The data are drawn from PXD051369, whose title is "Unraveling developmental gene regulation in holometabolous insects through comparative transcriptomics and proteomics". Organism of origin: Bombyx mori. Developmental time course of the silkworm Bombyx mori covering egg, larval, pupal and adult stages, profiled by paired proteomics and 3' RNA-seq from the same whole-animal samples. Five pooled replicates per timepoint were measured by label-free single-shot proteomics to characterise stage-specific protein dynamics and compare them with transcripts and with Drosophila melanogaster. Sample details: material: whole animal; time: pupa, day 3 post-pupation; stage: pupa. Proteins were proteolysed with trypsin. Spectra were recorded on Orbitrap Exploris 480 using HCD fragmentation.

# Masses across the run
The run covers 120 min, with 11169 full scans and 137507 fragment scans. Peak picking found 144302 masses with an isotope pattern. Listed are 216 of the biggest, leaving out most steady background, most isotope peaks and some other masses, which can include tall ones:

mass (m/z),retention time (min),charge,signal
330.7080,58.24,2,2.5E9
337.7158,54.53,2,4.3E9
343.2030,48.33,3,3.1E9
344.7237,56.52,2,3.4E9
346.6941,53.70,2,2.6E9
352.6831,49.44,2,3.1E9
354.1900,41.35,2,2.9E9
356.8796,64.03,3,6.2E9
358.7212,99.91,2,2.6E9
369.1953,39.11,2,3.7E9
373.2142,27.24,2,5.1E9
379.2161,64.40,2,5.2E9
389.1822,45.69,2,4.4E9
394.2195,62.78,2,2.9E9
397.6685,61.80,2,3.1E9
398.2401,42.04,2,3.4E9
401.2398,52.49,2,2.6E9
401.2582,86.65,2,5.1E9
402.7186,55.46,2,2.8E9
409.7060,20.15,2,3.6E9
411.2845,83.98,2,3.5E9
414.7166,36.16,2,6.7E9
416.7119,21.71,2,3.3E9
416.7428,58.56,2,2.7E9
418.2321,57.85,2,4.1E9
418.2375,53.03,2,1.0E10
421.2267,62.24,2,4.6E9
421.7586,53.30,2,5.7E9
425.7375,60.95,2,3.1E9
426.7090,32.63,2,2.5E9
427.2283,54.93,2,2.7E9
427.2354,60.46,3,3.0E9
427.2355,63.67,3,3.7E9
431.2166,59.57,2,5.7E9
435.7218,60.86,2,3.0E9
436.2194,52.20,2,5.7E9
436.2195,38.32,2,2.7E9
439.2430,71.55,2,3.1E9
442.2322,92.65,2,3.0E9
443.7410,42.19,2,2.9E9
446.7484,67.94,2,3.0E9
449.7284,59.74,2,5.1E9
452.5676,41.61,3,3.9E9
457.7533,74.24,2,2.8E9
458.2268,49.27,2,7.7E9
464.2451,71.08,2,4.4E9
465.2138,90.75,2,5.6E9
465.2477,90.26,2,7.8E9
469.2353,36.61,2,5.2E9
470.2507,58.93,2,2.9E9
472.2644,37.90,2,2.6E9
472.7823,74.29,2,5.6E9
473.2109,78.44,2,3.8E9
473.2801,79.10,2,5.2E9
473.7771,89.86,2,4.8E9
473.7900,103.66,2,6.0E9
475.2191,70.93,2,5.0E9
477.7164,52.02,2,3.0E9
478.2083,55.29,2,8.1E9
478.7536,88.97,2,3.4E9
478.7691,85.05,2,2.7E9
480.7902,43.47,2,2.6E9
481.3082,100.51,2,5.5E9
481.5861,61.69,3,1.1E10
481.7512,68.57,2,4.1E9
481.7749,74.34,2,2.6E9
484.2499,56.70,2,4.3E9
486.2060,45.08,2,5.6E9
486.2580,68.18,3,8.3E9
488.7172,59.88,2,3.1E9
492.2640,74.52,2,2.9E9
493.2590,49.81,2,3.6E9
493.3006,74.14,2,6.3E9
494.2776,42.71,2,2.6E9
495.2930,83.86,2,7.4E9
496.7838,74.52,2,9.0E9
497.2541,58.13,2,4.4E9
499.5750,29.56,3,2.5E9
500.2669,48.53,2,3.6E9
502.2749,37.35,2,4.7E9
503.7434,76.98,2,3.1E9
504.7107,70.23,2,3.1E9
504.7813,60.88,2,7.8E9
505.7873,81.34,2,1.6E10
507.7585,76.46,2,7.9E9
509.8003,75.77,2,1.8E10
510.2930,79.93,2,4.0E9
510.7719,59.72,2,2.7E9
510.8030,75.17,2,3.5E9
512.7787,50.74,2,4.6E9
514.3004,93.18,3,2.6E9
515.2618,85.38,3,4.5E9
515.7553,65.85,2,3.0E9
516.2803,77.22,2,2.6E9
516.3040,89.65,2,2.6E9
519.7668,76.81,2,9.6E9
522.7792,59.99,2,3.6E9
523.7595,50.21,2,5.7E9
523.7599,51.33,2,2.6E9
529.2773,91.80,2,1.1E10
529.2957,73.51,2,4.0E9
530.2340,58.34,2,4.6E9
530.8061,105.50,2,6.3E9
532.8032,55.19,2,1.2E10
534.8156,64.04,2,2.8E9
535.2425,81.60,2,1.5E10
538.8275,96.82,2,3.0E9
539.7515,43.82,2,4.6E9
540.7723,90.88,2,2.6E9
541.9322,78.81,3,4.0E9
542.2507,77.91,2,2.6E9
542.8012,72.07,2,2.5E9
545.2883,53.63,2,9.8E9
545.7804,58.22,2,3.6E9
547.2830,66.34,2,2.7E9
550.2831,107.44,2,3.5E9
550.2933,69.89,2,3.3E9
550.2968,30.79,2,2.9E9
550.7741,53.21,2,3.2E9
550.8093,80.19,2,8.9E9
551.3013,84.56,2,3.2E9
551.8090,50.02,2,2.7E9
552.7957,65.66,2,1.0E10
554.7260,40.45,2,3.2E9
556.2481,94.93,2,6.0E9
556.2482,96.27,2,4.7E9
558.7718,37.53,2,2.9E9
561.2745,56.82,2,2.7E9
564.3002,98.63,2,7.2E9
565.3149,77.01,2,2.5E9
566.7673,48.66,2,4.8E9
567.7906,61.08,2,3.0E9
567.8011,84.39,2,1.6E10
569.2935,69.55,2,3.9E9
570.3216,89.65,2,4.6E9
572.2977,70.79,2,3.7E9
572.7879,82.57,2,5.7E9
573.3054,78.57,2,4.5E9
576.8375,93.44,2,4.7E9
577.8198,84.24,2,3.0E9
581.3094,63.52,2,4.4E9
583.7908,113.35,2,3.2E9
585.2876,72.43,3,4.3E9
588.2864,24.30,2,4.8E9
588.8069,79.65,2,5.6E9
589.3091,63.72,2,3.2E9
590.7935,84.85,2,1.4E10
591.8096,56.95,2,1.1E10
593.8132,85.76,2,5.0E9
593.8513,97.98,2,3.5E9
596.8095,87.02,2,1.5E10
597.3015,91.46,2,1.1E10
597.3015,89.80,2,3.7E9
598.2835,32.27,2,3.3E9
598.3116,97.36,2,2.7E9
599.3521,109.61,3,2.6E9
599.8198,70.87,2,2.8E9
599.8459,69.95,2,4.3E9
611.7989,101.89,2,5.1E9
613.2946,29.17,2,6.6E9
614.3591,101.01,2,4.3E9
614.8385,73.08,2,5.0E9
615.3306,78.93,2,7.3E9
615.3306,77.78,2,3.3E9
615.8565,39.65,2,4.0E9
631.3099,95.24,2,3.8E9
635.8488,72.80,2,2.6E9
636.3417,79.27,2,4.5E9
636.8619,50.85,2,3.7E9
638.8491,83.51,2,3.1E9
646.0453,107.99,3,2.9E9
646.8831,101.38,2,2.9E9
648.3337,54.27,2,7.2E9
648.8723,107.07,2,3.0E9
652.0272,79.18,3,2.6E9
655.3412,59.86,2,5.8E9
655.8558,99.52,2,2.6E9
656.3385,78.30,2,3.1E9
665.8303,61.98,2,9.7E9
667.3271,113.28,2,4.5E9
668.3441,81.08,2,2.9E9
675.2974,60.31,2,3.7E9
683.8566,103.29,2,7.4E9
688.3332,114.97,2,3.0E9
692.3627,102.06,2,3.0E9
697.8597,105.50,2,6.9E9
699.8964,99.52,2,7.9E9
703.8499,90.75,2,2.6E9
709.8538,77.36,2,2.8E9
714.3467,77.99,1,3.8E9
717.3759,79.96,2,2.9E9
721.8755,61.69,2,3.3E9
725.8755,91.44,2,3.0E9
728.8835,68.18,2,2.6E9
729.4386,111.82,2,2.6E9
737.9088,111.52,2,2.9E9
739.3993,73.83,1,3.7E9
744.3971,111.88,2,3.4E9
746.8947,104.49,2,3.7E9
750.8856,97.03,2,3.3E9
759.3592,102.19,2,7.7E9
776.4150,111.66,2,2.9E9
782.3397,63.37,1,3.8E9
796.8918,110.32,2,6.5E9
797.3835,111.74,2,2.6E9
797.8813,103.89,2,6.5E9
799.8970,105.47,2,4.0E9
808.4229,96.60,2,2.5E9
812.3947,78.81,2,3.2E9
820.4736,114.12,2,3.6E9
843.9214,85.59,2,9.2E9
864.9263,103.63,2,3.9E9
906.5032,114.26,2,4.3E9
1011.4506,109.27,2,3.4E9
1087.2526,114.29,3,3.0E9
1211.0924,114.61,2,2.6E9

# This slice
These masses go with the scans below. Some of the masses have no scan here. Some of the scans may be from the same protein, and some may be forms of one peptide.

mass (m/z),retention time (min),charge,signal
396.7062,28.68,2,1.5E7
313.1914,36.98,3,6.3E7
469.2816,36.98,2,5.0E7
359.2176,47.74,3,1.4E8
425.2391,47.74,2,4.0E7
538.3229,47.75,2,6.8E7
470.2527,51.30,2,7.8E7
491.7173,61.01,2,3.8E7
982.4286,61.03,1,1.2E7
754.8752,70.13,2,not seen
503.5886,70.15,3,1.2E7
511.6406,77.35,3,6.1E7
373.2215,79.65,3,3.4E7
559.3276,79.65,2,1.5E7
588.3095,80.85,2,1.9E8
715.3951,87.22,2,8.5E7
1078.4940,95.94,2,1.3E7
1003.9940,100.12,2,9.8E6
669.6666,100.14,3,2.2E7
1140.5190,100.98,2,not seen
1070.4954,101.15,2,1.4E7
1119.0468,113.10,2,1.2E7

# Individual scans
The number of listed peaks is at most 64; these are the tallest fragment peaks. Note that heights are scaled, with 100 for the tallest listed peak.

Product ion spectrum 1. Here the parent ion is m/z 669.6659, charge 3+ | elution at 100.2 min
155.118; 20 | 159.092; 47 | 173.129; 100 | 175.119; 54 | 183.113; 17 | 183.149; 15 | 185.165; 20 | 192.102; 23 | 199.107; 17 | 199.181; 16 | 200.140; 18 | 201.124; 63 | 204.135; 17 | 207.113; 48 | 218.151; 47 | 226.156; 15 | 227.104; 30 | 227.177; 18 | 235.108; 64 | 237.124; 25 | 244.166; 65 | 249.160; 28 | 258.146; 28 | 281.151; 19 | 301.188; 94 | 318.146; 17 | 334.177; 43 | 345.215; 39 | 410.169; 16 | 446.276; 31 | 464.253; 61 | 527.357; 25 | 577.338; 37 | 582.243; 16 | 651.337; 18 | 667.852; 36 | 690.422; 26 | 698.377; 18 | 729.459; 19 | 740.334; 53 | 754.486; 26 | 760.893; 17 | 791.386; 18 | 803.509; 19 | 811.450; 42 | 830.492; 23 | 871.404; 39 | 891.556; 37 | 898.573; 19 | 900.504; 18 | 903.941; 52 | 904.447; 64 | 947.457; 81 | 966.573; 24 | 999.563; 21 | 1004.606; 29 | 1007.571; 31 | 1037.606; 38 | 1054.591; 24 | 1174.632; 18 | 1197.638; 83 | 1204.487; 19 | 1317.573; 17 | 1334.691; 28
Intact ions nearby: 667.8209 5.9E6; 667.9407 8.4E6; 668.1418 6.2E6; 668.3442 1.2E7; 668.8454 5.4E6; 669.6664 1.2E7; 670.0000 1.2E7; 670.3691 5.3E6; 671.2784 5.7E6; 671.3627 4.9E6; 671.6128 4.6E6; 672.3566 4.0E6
Interpretation: LSGGGDWHC(+57.02)AYLLLYGPK
Probability correct: 99%
Source protein: Ubiquitin carboxyl-terminal hydrolase (A0A8R2R0M3)
Interpreted peaks: y2 = 244.166, y3 = 301.188, y4 = 464.253, y5 = 577.338, y6 = 690.422, y7 = 803.509, y8 = 966.573, y9 = 1037.606, y10 = 1197.638, y11 = 1334.691, y11^2 = 667.852, y12^2 = 760.893, y16^2 = 903.941, y17^2 = 947.457, b2 = 201.124, b3 = 258.146, b11 = 1204.487, b12 = 1317.573, y2-H2O = 226.156, b2-H2O = 183.113, a2 = 173.129, int LL-CO = 199.181, int AY-CO = 207.113, int LL = 227.177, int AY = 235.108, int YGP = 318.146, int LYG = 334.177, imm. W = 159.092, y16^2+i = 904.447

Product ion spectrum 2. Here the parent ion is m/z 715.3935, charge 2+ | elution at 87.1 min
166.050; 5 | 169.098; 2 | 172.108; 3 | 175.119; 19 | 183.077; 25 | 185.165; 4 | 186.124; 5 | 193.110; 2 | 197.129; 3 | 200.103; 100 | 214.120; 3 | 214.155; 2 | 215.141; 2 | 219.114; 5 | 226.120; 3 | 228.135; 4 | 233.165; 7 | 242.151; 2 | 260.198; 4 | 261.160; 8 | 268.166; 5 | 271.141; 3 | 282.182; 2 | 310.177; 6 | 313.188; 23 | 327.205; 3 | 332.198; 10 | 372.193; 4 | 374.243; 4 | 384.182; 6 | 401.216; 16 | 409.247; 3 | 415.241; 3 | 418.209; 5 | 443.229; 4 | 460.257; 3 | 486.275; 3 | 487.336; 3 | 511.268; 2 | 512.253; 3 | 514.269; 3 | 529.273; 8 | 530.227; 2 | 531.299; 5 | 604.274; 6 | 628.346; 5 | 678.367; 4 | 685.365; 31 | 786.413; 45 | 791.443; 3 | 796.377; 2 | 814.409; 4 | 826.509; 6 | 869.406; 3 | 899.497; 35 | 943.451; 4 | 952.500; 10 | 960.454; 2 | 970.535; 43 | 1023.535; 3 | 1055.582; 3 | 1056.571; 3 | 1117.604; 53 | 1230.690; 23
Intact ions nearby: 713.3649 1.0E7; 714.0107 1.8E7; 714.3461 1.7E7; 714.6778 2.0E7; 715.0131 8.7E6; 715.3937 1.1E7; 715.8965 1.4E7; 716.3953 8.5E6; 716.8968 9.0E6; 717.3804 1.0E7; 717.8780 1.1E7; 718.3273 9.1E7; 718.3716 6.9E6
Interpretation: AQIFALTGVQPER
Probability correct: 99%
Source protein: Ubiquitin carboxyl-terminal hydrolase (A0A8R2R0M3)
Interpreted peaks: y1 = 175.119, y3 = 401.216, y4 = 529.273, y5 = 628.346, y6 = 685.365, y7 = 786.413, y8 = 899.497, y9 = 970.535, y10 = 1117.604, y11 = 1230.690, b2 = 200.103, b3 = 313.188, b4 = 460.257, b5 = 531.299, y4-H2O = 511.268, y4-NH3 = 512.253, b2-NH3 = 183.077, b4-NH3 = 443.229, b5-NH3 = 514.269, a2 = 172.108, int LT-H2O = 197.129, int QI-CO = 214.155, int LT = 215.141, int FA = 219.114, int QP = 226.120, int VQ = 228.135, int IF-CO = 233.165, int QI = 242.151, int IF = 261.160, int IFA = 332.198

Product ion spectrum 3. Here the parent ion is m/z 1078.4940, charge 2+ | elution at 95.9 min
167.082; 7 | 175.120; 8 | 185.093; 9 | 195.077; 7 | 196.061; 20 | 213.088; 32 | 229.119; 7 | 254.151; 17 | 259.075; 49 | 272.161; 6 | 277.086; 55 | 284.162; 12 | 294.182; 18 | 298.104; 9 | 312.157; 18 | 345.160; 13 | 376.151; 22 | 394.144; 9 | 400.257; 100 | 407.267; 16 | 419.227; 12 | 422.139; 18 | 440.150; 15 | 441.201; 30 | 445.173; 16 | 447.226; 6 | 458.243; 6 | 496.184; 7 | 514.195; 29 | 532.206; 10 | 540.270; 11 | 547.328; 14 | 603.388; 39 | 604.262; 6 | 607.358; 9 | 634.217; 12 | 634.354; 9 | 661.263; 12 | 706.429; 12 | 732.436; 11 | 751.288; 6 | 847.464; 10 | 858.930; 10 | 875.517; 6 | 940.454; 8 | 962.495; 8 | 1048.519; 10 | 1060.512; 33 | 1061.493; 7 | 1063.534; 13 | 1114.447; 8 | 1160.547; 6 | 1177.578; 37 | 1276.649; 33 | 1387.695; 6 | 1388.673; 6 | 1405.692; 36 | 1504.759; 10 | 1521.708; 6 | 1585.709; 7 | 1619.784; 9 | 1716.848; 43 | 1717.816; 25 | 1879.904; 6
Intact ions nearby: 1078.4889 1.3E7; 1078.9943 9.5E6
Interpretation: EM(+15.99)YPDVEVNTDDEPVLFK
Probability correct: 99%
Source protein: Ubiquitin carboxyl-terminal hydrolase (A0A8R2R0M3)
Interpreted peaks: y2 = 294.182, y3 = 407.267, y5 = 603.388, y6 = 732.436, y7 = 847.464, y8 = 962.495, y9 = 1063.534, y10 = 1177.578, y11 = 1276.649, y12 = 1405.692, y13 = 1504.759, y14 = 1619.784, y15 = 1716.848, y15^2 = 858.930, y16 = 1879.904, y16^2 = 940.454, b2 = 277.086, b3 = 440.150, y10-NH3 = 1160.547, y12-NH3 = 1388.673, b2-CH4SO = 213.088, b2-H2O = 259.075, b3-CH4SO = 376.151, b3-H2O = 422.139, b5-H2O = 634.217, int VE = 229.119, int PDV = 312.157, int PDVE = 441.201, int PDVEV = 540.270

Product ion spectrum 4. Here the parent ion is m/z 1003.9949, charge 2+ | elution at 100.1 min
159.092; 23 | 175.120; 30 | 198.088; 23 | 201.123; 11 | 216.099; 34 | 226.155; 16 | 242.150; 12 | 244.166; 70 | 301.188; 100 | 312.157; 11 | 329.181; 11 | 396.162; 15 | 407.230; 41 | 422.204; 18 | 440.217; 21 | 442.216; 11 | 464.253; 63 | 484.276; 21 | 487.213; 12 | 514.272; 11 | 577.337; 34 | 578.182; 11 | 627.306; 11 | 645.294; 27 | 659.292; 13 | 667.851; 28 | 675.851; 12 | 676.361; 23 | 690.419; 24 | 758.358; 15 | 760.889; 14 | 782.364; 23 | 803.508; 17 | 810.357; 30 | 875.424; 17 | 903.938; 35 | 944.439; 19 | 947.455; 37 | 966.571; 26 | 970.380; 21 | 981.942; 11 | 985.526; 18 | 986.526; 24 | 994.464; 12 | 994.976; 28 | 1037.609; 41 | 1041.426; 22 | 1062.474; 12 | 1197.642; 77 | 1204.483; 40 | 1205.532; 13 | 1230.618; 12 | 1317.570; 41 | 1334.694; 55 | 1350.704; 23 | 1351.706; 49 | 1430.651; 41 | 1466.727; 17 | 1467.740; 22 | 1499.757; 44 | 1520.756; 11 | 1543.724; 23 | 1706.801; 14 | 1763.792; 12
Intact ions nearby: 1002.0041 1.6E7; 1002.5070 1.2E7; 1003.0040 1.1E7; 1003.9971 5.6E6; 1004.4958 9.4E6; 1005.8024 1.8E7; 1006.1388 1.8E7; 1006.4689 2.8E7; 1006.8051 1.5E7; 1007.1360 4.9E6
The same neutral mass as scan 1, at another charge and at about the same time. The peaks in common include that scan's y8, y9, y10, y11, y11^2, y12^2, y16^2 and y17^2.
Interpretation: LSGGGDWHC(+57.02)AYLLLYGPK
Probability correct: 99%
Source protein: Ubiquitin carboxyl-terminal hydrolase (A0A8R2R0M3)
Interpreted peaks: y2 = 244.166, y3 = 301.188, y4 = 464.253, y5 = 577.337, y6 = 690.419, y7 = 803.508, y8 = 966.571, y9 = 1037.609, y10 = 1197.642, y11 = 1334.694, y11^2 = 667.851, y12 = 1520.756, y12^2 = 760.889, y15^2 = 875.424, y16^2 = 903.938, y17^2 = 947.455, b2 = 201.123, b6 = 487.213, b8 = 810.357, b9 = 970.380, b10 = 1041.426, b11 = 1204.483, b12 = 1317.570, b12^2 = 659.292, b13 = 1430.651, b14 = 1543.724, b15 = 1706.801, y2-H2O = 226.155, a8 = 782.364, precursor-H2O^2 = 994.976, imm. W = 159.092

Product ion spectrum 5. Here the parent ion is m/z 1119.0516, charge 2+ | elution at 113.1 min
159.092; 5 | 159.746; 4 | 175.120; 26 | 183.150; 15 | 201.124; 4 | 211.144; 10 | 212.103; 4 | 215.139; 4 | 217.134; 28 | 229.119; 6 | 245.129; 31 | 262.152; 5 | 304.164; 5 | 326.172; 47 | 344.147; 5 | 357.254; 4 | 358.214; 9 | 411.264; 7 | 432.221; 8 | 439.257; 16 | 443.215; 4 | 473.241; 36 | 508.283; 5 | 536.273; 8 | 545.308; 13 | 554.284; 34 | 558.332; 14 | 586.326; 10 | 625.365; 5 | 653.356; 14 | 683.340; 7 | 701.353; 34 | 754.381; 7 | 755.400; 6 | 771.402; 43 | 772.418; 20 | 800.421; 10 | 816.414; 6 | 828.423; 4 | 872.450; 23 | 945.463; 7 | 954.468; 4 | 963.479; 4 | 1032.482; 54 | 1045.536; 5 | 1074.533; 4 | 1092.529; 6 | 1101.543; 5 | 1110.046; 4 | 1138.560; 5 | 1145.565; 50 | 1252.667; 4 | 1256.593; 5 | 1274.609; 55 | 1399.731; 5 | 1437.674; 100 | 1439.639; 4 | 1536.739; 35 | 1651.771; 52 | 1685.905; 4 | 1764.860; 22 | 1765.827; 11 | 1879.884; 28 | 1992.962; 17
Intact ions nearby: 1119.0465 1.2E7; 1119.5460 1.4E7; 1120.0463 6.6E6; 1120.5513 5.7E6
Interpretation: FPLDLDVYELC(+57.02)TPELQER
Probability correct: 90%
Source protein: Ubiquitin carboxyl-terminal hydrolase (A0A8R2R0M3)
Interpreted peaks: y1 = 175.120, y2 = 304.164, y3 = 432.221, y4 = 545.308, y6 = 771.402, y7 = 872.450, y8 = 1032.482, y9 = 1145.565, y10 = 1274.609, y11 = 1437.674, y12 = 1536.739, y13 = 1651.771, y14 = 1764.860, y15 = 1879.884, y16 = 1992.962, b2 = 245.129, b3 = 358.214, b4 = 473.241, b5 = 586.326, b6 = 701.353, b7 = 800.421, b8 = 963.479, b9 = 1092.529, y6-NH3 = 754.381, y10-H2O = 1256.593, b6-H2O = 683.340, a2 = 217.134, a5 = 558.332, precursor-H2O^2 = 1110.046, int PL-CO = 183.150, int LD-CO = 201.124, int PL = 211.144, int LD = 229.119, int PLD = 326.172, int DLD = 344.147, int PLDL = 439.257, int DLDV = 443.215, int PLDLD = 554.284, int PLDLDV = 653.356

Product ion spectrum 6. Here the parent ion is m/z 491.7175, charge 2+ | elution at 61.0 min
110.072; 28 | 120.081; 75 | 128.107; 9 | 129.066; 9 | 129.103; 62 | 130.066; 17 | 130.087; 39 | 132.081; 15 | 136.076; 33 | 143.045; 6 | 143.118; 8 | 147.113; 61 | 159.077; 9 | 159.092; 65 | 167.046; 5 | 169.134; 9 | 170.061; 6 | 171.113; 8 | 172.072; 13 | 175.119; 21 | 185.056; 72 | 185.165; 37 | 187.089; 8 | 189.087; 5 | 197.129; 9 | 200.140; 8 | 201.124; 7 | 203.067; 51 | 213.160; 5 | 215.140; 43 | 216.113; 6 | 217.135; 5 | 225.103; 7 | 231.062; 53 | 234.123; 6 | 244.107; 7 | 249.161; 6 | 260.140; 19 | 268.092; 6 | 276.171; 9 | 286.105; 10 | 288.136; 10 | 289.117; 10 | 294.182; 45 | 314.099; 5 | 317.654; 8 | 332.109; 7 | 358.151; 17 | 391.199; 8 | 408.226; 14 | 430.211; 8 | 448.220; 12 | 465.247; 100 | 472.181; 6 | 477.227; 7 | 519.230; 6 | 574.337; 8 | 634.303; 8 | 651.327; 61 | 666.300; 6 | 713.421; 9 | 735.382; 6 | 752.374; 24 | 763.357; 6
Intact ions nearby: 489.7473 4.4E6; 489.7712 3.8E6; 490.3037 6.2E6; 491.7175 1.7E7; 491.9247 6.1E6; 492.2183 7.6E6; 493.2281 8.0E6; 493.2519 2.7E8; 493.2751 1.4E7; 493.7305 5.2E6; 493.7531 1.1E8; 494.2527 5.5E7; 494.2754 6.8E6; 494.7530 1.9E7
Interpretation: DDTWGNFK
Probability correct: 99%
Source protein: Ubiquitin carboxyl-terminal hydrolase (A0A8R2R0M3)
Interpreted peaks: y1 = 147.113, y2 = 294.182, y3 = 408.226, y4 = 465.247, y5 = 651.327, y6 = 752.374, b2 = 231.062, b3 = 332.109, y1-H2O = 129.103, y1-NH3 = 130.087, y2-H2O = 276.171, y3-NH3 = 391.199, y4-NH3 = 448.220, y5-NH3 = 634.303, y5-NH3^2 = 317.654, b3-H2O = 314.099, a2 = 203.067, int GN = 172.072, int WG-CO = 216.113, int WG = 244.107, int TW-CO = 260.140, int TW = 288.136, int WGN = 358.151, imm. F = 120.081, imm. W = 159.092

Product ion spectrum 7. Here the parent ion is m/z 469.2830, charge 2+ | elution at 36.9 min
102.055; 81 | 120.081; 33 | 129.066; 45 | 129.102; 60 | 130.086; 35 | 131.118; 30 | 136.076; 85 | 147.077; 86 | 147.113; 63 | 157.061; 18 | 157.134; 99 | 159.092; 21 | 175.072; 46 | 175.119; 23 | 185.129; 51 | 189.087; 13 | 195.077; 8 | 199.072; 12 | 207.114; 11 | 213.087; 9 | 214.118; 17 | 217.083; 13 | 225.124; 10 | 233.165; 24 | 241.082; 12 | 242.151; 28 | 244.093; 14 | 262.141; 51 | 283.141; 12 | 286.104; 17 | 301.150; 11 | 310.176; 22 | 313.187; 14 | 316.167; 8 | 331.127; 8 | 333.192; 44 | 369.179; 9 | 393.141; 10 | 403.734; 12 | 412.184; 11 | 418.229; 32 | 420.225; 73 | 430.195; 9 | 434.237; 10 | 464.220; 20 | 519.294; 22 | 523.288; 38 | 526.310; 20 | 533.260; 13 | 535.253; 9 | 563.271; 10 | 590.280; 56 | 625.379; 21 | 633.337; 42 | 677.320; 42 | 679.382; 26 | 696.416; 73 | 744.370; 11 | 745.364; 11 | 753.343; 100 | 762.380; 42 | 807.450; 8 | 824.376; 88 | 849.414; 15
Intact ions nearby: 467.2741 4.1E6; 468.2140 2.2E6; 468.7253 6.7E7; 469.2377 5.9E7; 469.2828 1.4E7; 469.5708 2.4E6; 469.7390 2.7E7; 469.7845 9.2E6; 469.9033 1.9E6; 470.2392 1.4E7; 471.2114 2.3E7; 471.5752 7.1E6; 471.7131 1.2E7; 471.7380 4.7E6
Interpretation: LQAVLTHR
Probability correct: 90%
Source protein: Ubiquitin carboxyl-terminal hydrolase (A0A8R2R0M3)
Interpreted peaks: y1 = 175.119, y4 = 526.310, y5 = 625.379, y6 = 696.416, b2 = 242.151, b3 = 313.187, y7-NH3 = 807.450, y7-H2O^2 = 403.734, b2-NH3 = 225.124
Likely interfering peptide: SSENVSWK, charge 2, m/z 468.73; its peaks: y1 = 147.113, b2 = 175.072, y2 = 333.192, y3 = 420.225, y4 = 519.294, y5 = 633.337, y6 = 762.380, y7 = 849.414

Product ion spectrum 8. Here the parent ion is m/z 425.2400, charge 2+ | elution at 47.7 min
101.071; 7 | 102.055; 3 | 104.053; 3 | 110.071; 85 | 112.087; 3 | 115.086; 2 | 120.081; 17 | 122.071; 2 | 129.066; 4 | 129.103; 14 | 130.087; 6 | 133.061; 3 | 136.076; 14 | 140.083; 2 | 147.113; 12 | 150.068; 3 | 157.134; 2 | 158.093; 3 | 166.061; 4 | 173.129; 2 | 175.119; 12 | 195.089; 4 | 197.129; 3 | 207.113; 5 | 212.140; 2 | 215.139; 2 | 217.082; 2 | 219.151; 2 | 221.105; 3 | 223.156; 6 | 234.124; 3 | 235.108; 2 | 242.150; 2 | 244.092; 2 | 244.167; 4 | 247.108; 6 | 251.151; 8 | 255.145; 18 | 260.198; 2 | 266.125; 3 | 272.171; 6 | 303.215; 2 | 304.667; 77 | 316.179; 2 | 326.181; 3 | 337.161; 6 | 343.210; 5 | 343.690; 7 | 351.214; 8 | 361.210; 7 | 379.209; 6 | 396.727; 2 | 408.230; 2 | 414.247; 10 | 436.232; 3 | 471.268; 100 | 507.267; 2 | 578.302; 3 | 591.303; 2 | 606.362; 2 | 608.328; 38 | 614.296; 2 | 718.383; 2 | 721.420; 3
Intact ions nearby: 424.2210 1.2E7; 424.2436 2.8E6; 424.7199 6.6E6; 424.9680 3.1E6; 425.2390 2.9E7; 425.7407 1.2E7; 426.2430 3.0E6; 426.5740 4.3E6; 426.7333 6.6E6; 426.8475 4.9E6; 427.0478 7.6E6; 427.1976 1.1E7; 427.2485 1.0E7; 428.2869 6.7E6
Interpretation: GALHGAAPR
Probability correct: 99%
Source protein: Ubiquitin carboxyl-terminal hydrolase (A0A8R2R0M3)
Interpreted peaks: y1 = 175.119, y2 = 272.171, y3 = 343.210, y4 = 414.247, y5 = 471.268, y6 = 608.328, y6^2 = 304.667, y7 = 721.420, y7^2 = 361.210, y8^2 = 396.727, b2 = 129.066, b3 = 242.150, b4 = 379.209, b5 = 436.232, b6 = 507.267, b7 = 578.302, y1-NH3 = 158.093, y2-NH3 = 255.145, y3-NH3 = 326.181, y6-NH3 = 591.303, a2 = 101.071, a4 = 351.214, int HG = 195.089, int LH-CO = 223.156, int LH = 251.151, int HGA = 266.125, int HGAA = 337.161, imm. H = 110.071, imm. R-NH3 = 112.087

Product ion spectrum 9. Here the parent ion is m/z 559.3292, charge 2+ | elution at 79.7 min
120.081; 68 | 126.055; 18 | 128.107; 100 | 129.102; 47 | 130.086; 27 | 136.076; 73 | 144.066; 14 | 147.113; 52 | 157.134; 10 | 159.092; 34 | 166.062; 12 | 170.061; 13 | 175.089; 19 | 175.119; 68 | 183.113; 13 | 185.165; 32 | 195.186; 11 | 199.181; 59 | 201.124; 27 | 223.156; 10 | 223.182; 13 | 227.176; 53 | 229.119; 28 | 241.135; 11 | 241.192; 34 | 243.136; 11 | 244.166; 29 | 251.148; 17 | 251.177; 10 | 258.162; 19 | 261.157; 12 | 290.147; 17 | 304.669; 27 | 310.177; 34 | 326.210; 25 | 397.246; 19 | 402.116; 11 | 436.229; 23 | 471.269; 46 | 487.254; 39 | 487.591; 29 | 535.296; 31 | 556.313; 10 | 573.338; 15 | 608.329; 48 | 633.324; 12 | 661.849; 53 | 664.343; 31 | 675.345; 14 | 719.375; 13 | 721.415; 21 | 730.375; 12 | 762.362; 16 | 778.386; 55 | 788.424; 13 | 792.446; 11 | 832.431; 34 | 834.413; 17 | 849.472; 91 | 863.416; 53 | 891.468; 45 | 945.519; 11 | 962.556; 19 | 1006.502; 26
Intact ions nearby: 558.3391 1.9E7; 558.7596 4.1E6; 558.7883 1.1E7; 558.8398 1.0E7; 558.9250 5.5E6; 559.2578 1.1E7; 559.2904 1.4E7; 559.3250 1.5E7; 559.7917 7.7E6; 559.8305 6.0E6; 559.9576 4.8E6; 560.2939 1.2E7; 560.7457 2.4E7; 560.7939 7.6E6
Compared with scan 8, the neutral mass is about 268.18 Da heavier. Shared peaks include that scan's y1, y5, y6, y6^2 and y7. Moved by the same mass: scan 8's b2 to 397.246 (b4 here).
Interpretation: (+42.01)-LLGALHGAAPR
Probability correct: 80%
Other candidates: something unlisted 20%
Source protein: Ubiquitin carboxyl-terminal hydrolase (A0A8R2R0M3), if the peptide is right
Interpreted peaks: y1 = 175.119, y5 = 471.269, y6 = 608.329, y6^2 = 304.669, y7 = 721.415, y8 = 792.446, y9 = 849.472, y10 = 962.556, b3 = 326.210, b4 = 397.246, b2-H2O = 251.177, a1 = 128.107, a2 = 241.192

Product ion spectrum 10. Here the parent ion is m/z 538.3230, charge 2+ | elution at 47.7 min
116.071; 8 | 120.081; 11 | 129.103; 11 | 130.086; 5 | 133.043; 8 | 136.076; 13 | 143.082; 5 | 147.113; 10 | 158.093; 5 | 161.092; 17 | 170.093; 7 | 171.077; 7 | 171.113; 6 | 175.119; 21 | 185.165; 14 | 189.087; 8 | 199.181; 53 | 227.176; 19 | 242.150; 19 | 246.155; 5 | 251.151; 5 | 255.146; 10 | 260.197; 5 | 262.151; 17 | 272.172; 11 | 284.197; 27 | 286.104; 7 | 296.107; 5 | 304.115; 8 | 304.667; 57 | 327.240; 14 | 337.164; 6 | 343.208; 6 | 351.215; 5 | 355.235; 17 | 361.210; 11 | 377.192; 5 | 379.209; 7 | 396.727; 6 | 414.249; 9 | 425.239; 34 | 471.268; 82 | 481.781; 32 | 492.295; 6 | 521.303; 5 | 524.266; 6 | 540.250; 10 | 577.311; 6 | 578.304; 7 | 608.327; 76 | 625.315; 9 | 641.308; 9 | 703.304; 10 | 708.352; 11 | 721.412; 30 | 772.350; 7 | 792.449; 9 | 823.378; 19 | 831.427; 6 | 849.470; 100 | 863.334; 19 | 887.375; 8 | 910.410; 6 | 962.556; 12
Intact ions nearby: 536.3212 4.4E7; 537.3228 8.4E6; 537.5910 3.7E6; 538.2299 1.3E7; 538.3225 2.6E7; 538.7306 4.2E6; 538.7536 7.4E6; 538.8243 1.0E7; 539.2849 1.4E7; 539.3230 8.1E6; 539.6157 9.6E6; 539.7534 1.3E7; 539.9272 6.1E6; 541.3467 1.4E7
Compared with scan 8, the neutral mass is about 226.17 Da heavier. The two peak together, so the shorter may have broken off the longer in the ion source. Shared peaks include scan 8's y3, y4, y5, y6, y6^2, y7, y7^2 and y8^2. Shifted by that mass: that scan's b2 to 355.235 (b4 here).
Interpretation: LLGALHGAAPR
Probability correct: 99%
Source protein: Ubiquitin carboxyl-terminal hydrolase (A0A8R2R0M3)
Interpreted peaks: y1 = 175.119, y2 = 272.172, y3 = 343.208, y4 = 414.249, y5 = 471.268, y6 = 608.327, y6^2 = 304.667, y7 = 721.412, y7^2 = 361.210, y8 = 792.449, y8^2 = 396.727, y9 = 849.470, y9^2 = 425.239, y10 = 962.556, y10^2 = 481.781, b2 = 227.176, b3 = 284.197, b4 = 355.235, y1-NH3 = 158.093, y2-NH3 = 255.146, a2 = 199.181, a4 = 327.240, int AA = 143.082, int LG = 171.113, int LGA = 242.150, int LH = 251.151, int HGAA = 337.164, int GALH = 379.209
Likely interfering peptide: TSDM(+15.99)TFMAR, charge 2, m/z 538.23; its peaks: b2 = 189.087, y2 = 246.155, b3 = 304.115, y4 = 524.266, y5 = 625.315, y6 = 772.350, y7 = 887.375

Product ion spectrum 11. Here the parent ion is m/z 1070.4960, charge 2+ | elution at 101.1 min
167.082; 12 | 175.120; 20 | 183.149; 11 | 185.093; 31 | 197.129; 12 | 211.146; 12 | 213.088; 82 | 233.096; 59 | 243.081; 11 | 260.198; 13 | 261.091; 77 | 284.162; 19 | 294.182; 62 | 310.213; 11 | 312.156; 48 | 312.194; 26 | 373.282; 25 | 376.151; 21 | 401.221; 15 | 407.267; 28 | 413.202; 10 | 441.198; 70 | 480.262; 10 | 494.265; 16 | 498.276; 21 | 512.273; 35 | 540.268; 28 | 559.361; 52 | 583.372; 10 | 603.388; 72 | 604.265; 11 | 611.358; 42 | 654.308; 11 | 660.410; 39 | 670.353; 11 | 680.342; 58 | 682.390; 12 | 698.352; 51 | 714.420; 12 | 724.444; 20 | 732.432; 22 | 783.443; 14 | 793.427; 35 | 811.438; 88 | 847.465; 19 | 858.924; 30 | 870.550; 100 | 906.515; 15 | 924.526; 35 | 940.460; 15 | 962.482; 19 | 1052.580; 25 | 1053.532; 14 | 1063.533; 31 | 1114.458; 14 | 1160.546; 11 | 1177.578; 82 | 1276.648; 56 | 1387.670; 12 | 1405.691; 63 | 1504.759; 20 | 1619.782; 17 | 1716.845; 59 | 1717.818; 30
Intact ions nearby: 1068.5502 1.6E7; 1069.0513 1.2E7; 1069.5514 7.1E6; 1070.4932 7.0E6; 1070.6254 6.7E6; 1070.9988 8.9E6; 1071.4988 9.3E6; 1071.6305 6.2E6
Compared with scan 3, the neutral mass is about 16.00 Da lighter. The peaks in common include scan 3's y10, y11, y12, y13, y14, y15, y15^2 and y16^2. Shifted by that mass: scan 3's b2 to 261.091.
Interpretation: EMYPDVEVNTDDEPVLFK
Probability correct: 99%
Source protein: Ubiquitin carboxyl-terminal hydrolase (A0A8R2R0M3)
Interpreted peaks: y2 = 294.182, y3 = 407.267, y5 = 603.388, y6 = 732.432, y7 = 847.465, y8 = 962.482, y9 = 1063.533, y10 = 1177.578, y11 = 1276.648, y12 = 1405.691, y13 = 1504.759, y14 = 1619.782, y15 = 1716.845, y15^2 = 858.924, y16^2 = 940.460, b2 = 261.091, y6-H2O = 714.420, y10-NH3 = 1160.546, y12-H2O = 1387.670, b2-H2O = 243.081, a2 = 233.096, int PVL = 310.213, int PDV = 312.156, int YPD = 376.151, int PDVE = 441.198, int PDVEV = 540.268, int PDVEVN = 654.308

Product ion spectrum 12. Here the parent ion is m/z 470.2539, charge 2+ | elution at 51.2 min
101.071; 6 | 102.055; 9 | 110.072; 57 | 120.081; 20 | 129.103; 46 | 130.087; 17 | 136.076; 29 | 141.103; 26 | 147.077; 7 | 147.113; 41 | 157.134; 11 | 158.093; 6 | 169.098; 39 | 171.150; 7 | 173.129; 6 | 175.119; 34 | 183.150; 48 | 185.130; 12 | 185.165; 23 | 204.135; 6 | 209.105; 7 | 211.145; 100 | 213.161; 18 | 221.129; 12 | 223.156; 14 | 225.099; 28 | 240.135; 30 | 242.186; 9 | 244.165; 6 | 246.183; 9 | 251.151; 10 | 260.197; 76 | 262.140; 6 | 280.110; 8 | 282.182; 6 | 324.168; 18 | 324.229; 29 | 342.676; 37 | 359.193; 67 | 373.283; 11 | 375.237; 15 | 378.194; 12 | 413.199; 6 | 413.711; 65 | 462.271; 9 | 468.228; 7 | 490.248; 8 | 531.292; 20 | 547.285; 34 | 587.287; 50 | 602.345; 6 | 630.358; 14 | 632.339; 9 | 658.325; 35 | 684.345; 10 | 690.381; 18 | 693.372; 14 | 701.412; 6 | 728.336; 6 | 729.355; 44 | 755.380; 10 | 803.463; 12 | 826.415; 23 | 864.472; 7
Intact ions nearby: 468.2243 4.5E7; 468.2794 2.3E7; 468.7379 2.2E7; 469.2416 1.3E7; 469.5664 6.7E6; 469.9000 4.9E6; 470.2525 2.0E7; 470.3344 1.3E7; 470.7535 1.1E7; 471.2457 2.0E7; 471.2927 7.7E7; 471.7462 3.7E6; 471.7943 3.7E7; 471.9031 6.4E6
Interpretation: LPAAPMPDK
Probability correct: 99%
Source protein: Ubiquitin carboxyl-terminal hydrolase (A0A8R2R0M3)
Interpreted peaks: y1 = 147.113, y2 = 262.140, y3 = 359.193, y5 = 587.287, y6 = 658.325, y7 = 729.355, y8 = 826.415, y8^2 = 413.711, b2 = 211.145, b3 = 282.182, y1-H2O = 129.103, y1-NH3 = 130.087, a2 = 183.150, int PAA = 240.135, int PAAPM = 468.228

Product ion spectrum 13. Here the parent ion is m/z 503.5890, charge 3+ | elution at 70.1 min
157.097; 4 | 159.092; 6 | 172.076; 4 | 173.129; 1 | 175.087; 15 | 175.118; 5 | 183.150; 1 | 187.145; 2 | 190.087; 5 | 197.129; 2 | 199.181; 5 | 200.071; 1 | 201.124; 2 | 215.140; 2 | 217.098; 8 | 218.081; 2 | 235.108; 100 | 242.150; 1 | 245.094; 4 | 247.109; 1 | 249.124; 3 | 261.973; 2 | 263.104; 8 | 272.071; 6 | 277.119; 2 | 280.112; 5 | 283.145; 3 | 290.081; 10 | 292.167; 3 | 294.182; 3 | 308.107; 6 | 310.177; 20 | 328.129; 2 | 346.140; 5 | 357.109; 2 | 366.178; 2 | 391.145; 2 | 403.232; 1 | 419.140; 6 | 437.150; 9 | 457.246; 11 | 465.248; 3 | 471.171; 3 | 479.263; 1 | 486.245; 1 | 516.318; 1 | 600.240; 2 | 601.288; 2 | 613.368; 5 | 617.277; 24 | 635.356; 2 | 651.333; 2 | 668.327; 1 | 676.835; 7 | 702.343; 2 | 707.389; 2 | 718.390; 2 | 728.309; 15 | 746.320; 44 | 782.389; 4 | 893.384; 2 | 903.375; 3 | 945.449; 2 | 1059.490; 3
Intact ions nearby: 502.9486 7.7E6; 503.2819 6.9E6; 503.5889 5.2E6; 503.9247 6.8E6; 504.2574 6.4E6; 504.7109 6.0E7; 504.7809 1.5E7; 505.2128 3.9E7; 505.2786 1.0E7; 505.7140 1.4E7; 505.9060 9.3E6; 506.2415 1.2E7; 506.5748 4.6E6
Relative to scan 6, the neutral mass is about 526.32 Da heavier. Shared peaks include scan 6's y2, y4 and y5.
Interpretation: GVTLRDDTWGNFK
Probability correct: 90%
Source protein: Ubiquitin carboxyl-terminal hydrolase (A0A8R2R0M3)
Interpreted peaks: y2 = 294.182, y4 = 465.248, y5 = 651.333, y11^2 = 676.835, b2 = 157.097, y11-NH3^2 = 668.327, imm. W = 159.092
Likely interfering peptide: EVHIINTSPLVER, charge 3, m/z 502.95; its peaks: y1 = 175.118, b3 = 366.178, y3 = 403.232, b4 = 479.263, y4 = 516.318, y5 = 613.368

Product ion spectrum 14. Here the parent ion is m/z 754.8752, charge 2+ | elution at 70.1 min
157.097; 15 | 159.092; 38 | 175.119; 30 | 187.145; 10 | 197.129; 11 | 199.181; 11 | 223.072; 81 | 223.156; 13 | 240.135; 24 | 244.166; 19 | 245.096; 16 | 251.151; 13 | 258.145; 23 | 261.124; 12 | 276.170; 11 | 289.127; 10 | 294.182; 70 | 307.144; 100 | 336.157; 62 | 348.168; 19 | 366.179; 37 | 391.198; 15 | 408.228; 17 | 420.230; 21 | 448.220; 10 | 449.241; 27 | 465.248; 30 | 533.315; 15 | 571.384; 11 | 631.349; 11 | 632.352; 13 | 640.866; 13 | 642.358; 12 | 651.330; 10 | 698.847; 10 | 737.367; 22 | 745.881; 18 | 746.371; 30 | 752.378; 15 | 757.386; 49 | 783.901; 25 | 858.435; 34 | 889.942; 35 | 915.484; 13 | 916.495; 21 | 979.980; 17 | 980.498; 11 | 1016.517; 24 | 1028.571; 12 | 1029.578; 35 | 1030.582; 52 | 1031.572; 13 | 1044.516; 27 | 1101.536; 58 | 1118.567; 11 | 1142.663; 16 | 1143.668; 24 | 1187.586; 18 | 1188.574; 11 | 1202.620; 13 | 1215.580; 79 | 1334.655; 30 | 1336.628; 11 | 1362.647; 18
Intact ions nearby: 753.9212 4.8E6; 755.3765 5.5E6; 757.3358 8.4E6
The same neutral mass as scan 13, in a different charge state and at about the same time. Recurring here: that scan's b2, y2, y4 and y5.
Interpretation: GVTLRDDTWGNFK
Probability correct: 90%
Source protein: Ubiquitin carboxyl-terminal hydrolase (A0A8R2R0M3)
Interpreted peaks: y2 = 294.182, y3 = 408.228, y4 = 465.248, y5 = 651.330, y6 = 752.378, b2 = 157.097, b3 = 258.145, b6 = 642.358, b7 = 757.386, b8 = 858.435, b9 = 1044.516, b10 = 1101.536, b11 = 1215.580, b12 = 1362.647, y2-H2O = 276.170, y3-NH3 = 391.198, y4-NH3 = 448.220, y11-H2O = 1334.655, b3-H2O = 240.135, a9 = 1016.517, a11 = 1187.586, precursor-H2O^2 = 745.881, precursor-NH3^2 = 746.371, imm. W = 159.092

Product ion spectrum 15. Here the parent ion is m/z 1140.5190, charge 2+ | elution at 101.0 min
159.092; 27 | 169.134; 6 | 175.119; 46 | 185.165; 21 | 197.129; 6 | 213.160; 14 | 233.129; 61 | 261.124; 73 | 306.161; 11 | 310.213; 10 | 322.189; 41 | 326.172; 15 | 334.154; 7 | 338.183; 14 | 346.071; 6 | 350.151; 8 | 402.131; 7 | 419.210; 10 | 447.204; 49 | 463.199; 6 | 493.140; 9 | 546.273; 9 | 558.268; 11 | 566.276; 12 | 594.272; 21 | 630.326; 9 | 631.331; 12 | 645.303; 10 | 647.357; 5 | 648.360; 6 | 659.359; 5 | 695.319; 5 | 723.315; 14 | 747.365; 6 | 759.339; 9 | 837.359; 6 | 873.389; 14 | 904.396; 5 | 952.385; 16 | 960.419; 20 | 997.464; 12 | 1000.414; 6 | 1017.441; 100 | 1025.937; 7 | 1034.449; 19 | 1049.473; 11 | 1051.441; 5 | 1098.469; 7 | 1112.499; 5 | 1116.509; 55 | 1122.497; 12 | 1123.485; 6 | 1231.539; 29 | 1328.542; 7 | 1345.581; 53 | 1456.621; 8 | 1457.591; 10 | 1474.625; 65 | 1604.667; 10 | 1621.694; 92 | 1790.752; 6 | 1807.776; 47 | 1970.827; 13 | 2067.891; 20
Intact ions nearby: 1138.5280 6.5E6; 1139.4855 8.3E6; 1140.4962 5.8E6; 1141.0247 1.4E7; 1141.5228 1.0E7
Interpretation: VLPYWFENDVGSNNSGYYR
Probability correct: 99%
Source protein: Ubiquitin carboxyl-terminal hydrolase (A0A8R2R0M3)
Interpreted peaks: y1 = 175.119, y2 = 338.183, y4 = 558.268, y5 = 645.303, y6 = 759.339, y7 = 873.389, y8 = 960.419, y9 = 1017.441, y10 = 1116.509, y11 = 1231.539, y12 = 1345.581, y13 = 1474.625, y14 = 1621.694, y15 = 1807.776, y15^2 = 904.396, y16 = 1970.827, y17 = 2067.891, y17^2 = 1034.449, b2 = 213.160, b3 = 310.213, b5 = 659.359, y9-NH3 = 1000.414, y12-NH3 = 1328.542, y13-H2O = 1456.621, y13-NH3 = 1457.591, y14-NH3 = 1604.667, y15-NH3 = 1790.752, y17-NH3^2 = 1025.937, a2 = 185.165, int PY-CO = 233.129, int PY = 261.124, int WF-CO = 306.161, int WF = 334.154, int YW = 350.151, int PYW = 447.204, int WFE = 463.199, int PYWF = 594.272, int PYWFE = 723.315, int PYWFEN = 837.359, imm. W = 159.092

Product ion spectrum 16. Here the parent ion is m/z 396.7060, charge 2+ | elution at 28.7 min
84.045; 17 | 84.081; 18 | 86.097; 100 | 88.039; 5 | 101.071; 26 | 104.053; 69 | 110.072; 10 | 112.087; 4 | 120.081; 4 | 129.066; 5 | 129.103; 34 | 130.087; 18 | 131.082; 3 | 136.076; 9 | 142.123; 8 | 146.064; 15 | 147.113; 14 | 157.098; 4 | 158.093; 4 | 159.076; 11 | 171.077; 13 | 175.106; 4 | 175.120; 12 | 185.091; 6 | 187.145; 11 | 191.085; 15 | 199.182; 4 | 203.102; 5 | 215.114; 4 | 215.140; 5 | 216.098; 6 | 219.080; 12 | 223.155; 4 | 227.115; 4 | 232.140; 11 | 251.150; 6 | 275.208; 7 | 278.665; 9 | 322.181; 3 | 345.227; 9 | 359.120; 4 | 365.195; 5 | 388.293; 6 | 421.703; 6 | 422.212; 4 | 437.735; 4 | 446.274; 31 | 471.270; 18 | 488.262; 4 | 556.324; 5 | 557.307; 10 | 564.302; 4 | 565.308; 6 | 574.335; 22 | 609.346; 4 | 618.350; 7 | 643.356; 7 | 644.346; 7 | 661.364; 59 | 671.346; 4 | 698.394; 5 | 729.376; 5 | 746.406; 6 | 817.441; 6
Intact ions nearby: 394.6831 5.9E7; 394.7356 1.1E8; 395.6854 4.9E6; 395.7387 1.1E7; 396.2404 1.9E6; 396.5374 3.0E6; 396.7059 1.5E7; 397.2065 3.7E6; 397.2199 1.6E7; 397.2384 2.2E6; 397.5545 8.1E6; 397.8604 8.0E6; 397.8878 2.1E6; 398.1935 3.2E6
Interpretation: MSQTLGR
Probability correct: 99%
Source protein: Ubiquitin carboxyl-terminal hydrolase (A0A8R2R0M3)
Interpreted peaks: y1 = 175.120, y2 = 232.140, y3 = 345.227, y4 = 446.274, y5 = 574.335, y6 = 661.364, b2 = 219.080, y1-NH3 = 158.093, y2-NH3 = 215.114, y5-H2O = 556.324, y5-NH3 = 557.307, y5-H2O^2 = 278.665, y6-H2O = 643.356, y6-H2O^2 = 322.181, a2 = 191.085, int SQ = 216.098, imm. Q-NH3 = 84.045, imm. L/I = 86.097, imm. Q = 101.071, imm. M = 104.053, imm. R-NH3 = 112.087
Likely interfering peptide: ITTGAQDDLKK, charge 3, m/z 397.22; its peaks: y1 = 147.113, b2 = 215.140, y2 = 275.208, y3 = 388.293, y5 = 618.350, y6 = 746.406, y7 = 817.441

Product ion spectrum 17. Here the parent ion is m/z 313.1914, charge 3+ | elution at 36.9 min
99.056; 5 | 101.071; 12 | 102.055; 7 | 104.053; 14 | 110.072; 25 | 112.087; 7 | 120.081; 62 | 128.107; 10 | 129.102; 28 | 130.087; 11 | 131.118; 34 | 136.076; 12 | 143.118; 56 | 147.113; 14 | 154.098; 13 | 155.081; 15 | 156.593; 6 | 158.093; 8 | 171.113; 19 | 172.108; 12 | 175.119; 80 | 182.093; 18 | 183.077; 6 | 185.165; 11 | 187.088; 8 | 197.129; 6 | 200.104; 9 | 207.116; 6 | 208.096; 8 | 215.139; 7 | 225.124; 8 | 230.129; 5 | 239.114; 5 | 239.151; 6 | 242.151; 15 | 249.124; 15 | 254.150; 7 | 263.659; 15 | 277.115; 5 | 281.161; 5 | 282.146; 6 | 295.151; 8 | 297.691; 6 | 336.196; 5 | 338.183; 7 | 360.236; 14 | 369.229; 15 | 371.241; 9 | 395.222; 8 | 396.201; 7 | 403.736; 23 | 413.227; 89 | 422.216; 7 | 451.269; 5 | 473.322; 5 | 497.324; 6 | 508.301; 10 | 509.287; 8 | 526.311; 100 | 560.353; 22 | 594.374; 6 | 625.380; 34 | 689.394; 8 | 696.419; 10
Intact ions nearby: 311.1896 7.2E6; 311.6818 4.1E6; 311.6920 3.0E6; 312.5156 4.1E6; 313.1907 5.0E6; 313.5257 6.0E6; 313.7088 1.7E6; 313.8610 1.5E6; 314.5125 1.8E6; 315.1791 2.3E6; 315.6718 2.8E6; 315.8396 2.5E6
The same neutral mass as scan 7, at another charge and at about the same time. The peaks in common include that scan's b2, y1, y4, y5 and y6.
Interpretation: LQAVLTHR
Probability correct: 99%
Source protein: Ubiquitin carboxyl-terminal hydrolase (A0A8R2R0M3)
Interpreted peaks: y1 = 175.119, y2^2 = 156.593, y3 = 413.227, y3^2 = 207.116, y4 = 526.311, y4^2 = 263.659, y5 = 625.380, y6 = 696.419, b2 = 242.151, y1-NH3 = 158.093, y2-NH3 = 295.151, y3-NH3 = 396.201, y4-H2O = 508.301, y4-NH3 = 509.287, y7-H2O^2 = 403.736, b2-NH3 = 225.124, int AV-CO = 143.118, int AV = 171.113, int QA-CO = 172.108, int LT-H2O = 197.129, int QA = 200.104, int LT = 215.139, int TH = 239.114, int VLTH = 451.269, imm. Q = 101.071, imm. H = 110.072, imm. R-NH3 = 112.087

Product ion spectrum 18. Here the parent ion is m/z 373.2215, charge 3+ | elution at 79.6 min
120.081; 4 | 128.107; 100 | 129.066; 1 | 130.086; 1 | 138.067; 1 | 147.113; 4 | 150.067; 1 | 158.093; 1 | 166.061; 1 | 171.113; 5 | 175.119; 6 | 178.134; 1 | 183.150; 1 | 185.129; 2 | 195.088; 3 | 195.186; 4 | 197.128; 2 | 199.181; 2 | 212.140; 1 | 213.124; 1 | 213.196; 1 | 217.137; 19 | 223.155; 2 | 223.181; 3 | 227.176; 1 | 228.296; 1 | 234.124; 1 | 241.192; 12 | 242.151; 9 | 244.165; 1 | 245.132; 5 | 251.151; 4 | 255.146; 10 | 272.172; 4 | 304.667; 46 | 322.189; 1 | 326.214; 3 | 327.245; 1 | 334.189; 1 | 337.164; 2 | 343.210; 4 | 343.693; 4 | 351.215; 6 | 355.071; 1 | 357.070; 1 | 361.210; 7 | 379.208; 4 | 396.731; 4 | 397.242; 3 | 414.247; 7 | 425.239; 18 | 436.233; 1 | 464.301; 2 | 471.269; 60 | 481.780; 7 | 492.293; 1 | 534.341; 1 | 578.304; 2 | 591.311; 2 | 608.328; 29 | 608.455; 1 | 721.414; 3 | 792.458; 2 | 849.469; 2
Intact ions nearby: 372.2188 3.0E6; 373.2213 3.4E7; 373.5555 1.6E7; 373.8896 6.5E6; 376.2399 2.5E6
Compared with scan 10, the neutral mass is about 42.01 Da heavier. The peaks in common include that scan's y6, y6^2, y7, y7^2, y8^2, y9, y9^2 and y10^2. Moved by the same mass: that scan's b4 to 397.242.
Interpretation: (+42.01)-LLGALHGAAPR
Probability correct: 90%
Source protein: Ubiquitin carboxyl-terminal hydrolase (A0A8R2R0M3)
Interpreted peaks: y1 = 175.119, y2 = 272.172, y3 = 343.210, y4 = 414.247, y5 = 471.269, y6 = 608.328, y6^2 = 304.667, y7 = 721.414, y7^2 = 361.210, y8^2 = 396.731, y9 = 849.469, y9^2 = 425.239, y10^2 = 481.780, b4 = 397.242, y1-NH3 = 158.093, y2-NH3 = 255.146, a1 = 128.107, a2 = 241.192, int GA = 129.066, int LG = 171.113, int AL = 185.129, int HG = 195.088, int LH-CO = 223.155, int LGA = 242.151, int LH = 251.151, int ALH = 322.189, int HGAA = 337.164, int GALH = 379.208

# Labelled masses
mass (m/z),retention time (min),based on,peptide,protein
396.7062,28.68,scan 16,MSQTLGR,Ubiquitin carboxyl-terminal hydrolase (A0A8R2R0M3)
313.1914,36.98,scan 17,LQAVLTHR,Ubiquitin carboxyl-terminal hydrolase (A0A8R2R0M3)
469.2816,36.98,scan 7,LQAVLTHR,Ubiquitin carboxyl-terminal hydrolase (A0A8R2R0M3)
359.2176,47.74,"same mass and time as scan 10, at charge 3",LLGALHGAAPR,Ubiquitin carboxyl-terminal hydrolase (A0A8R2R0M3)
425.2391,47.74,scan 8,GALHGAAPR,Ubiquitin carboxyl-terminal hydrolase (A0A8R2R0M3)
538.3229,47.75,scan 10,LLGALHGAAPR,Ubiquitin carboxyl-terminal hydrolase (A0A8R2R0M3)
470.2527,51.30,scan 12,LPAAPMPDK,Ubiquitin carboxyl-terminal hydrolase (A0A8R2R0M3)
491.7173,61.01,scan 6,DDTWGNFK,Ubiquitin carboxyl-terminal hydrolase (A0A8R2R0M3)
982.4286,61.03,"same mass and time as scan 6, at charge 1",DDTWGNFK,Ubiquitin carboxyl-terminal hydrolase (A0A8R2R0M3)
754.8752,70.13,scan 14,GVTLRDDTWGNFK,Ubiquitin carboxyl-terminal hydrolase (A0A8R2R0M3)
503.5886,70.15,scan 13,GVTLRDDTWGNFK,Ubiquitin carboxyl-terminal hydrolase (A0A8R2R0M3)
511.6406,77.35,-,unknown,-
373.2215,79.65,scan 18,(+42.01)-LLGALHGAAPR,Ubiquitin carboxyl-terminal hydrolase (A0A8R2R0M3)
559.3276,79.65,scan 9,(+42.01)-LLGALHGAAPR (uncertain),"Ubiquitin carboxyl-terminal hydrolase (A0A8R2R0M3), if the peptide is right"
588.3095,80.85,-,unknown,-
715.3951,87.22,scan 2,AQIFALTGVQPER,Ubiquitin carboxyl-terminal hydrolase (A0A8R2R0M3)
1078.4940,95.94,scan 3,EM(+15.99)YPDVEVNTDDEPVLFK,Ubiquitin carboxyl-terminal hydrolase (A0A8R2R0M3)
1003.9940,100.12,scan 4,LSGGGDWHC(+57.02)AYLLLYGPK,Ubiquitin carboxyl-terminal hydrolase (A0A8R2R0M3)
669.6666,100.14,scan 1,LSGGGDWHC(+57.02)AYLLLYGPK,Ubiquitin carboxyl-terminal hydrolase (A0A8R2R0M3)
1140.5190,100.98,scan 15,VLPYWFENDVGSNNSGYYR,Ubiquitin carboxyl-terminal hydrolase (A0A8R2R0M3)
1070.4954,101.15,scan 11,EMYPDVEVNTDDEPVLFK,Ubiquitin carboxyl-terminal hydrolase (A0A8R2R0M3)
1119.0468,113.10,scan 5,FPLDLDVYELC(+57.02)TPELQER,Ubiquitin carboxyl-terminal hydrolase (A0A8R2R0M3)

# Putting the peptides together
- Scans 1, 2, 3, 4, 5, 6, 7, 8, 10, 11, 12, 13, 14, 15, 16, 17 and 18: 12 peptides of Ubiquitin carboxyl-terminal hydrolase (A0A8R2R0M3). These scans cover residues 27-57, 64-76, 190-200, 230-238, 303-309, 351-368, 406-432 and 470-487 of its 517 residues. Scan 9 may belong here too.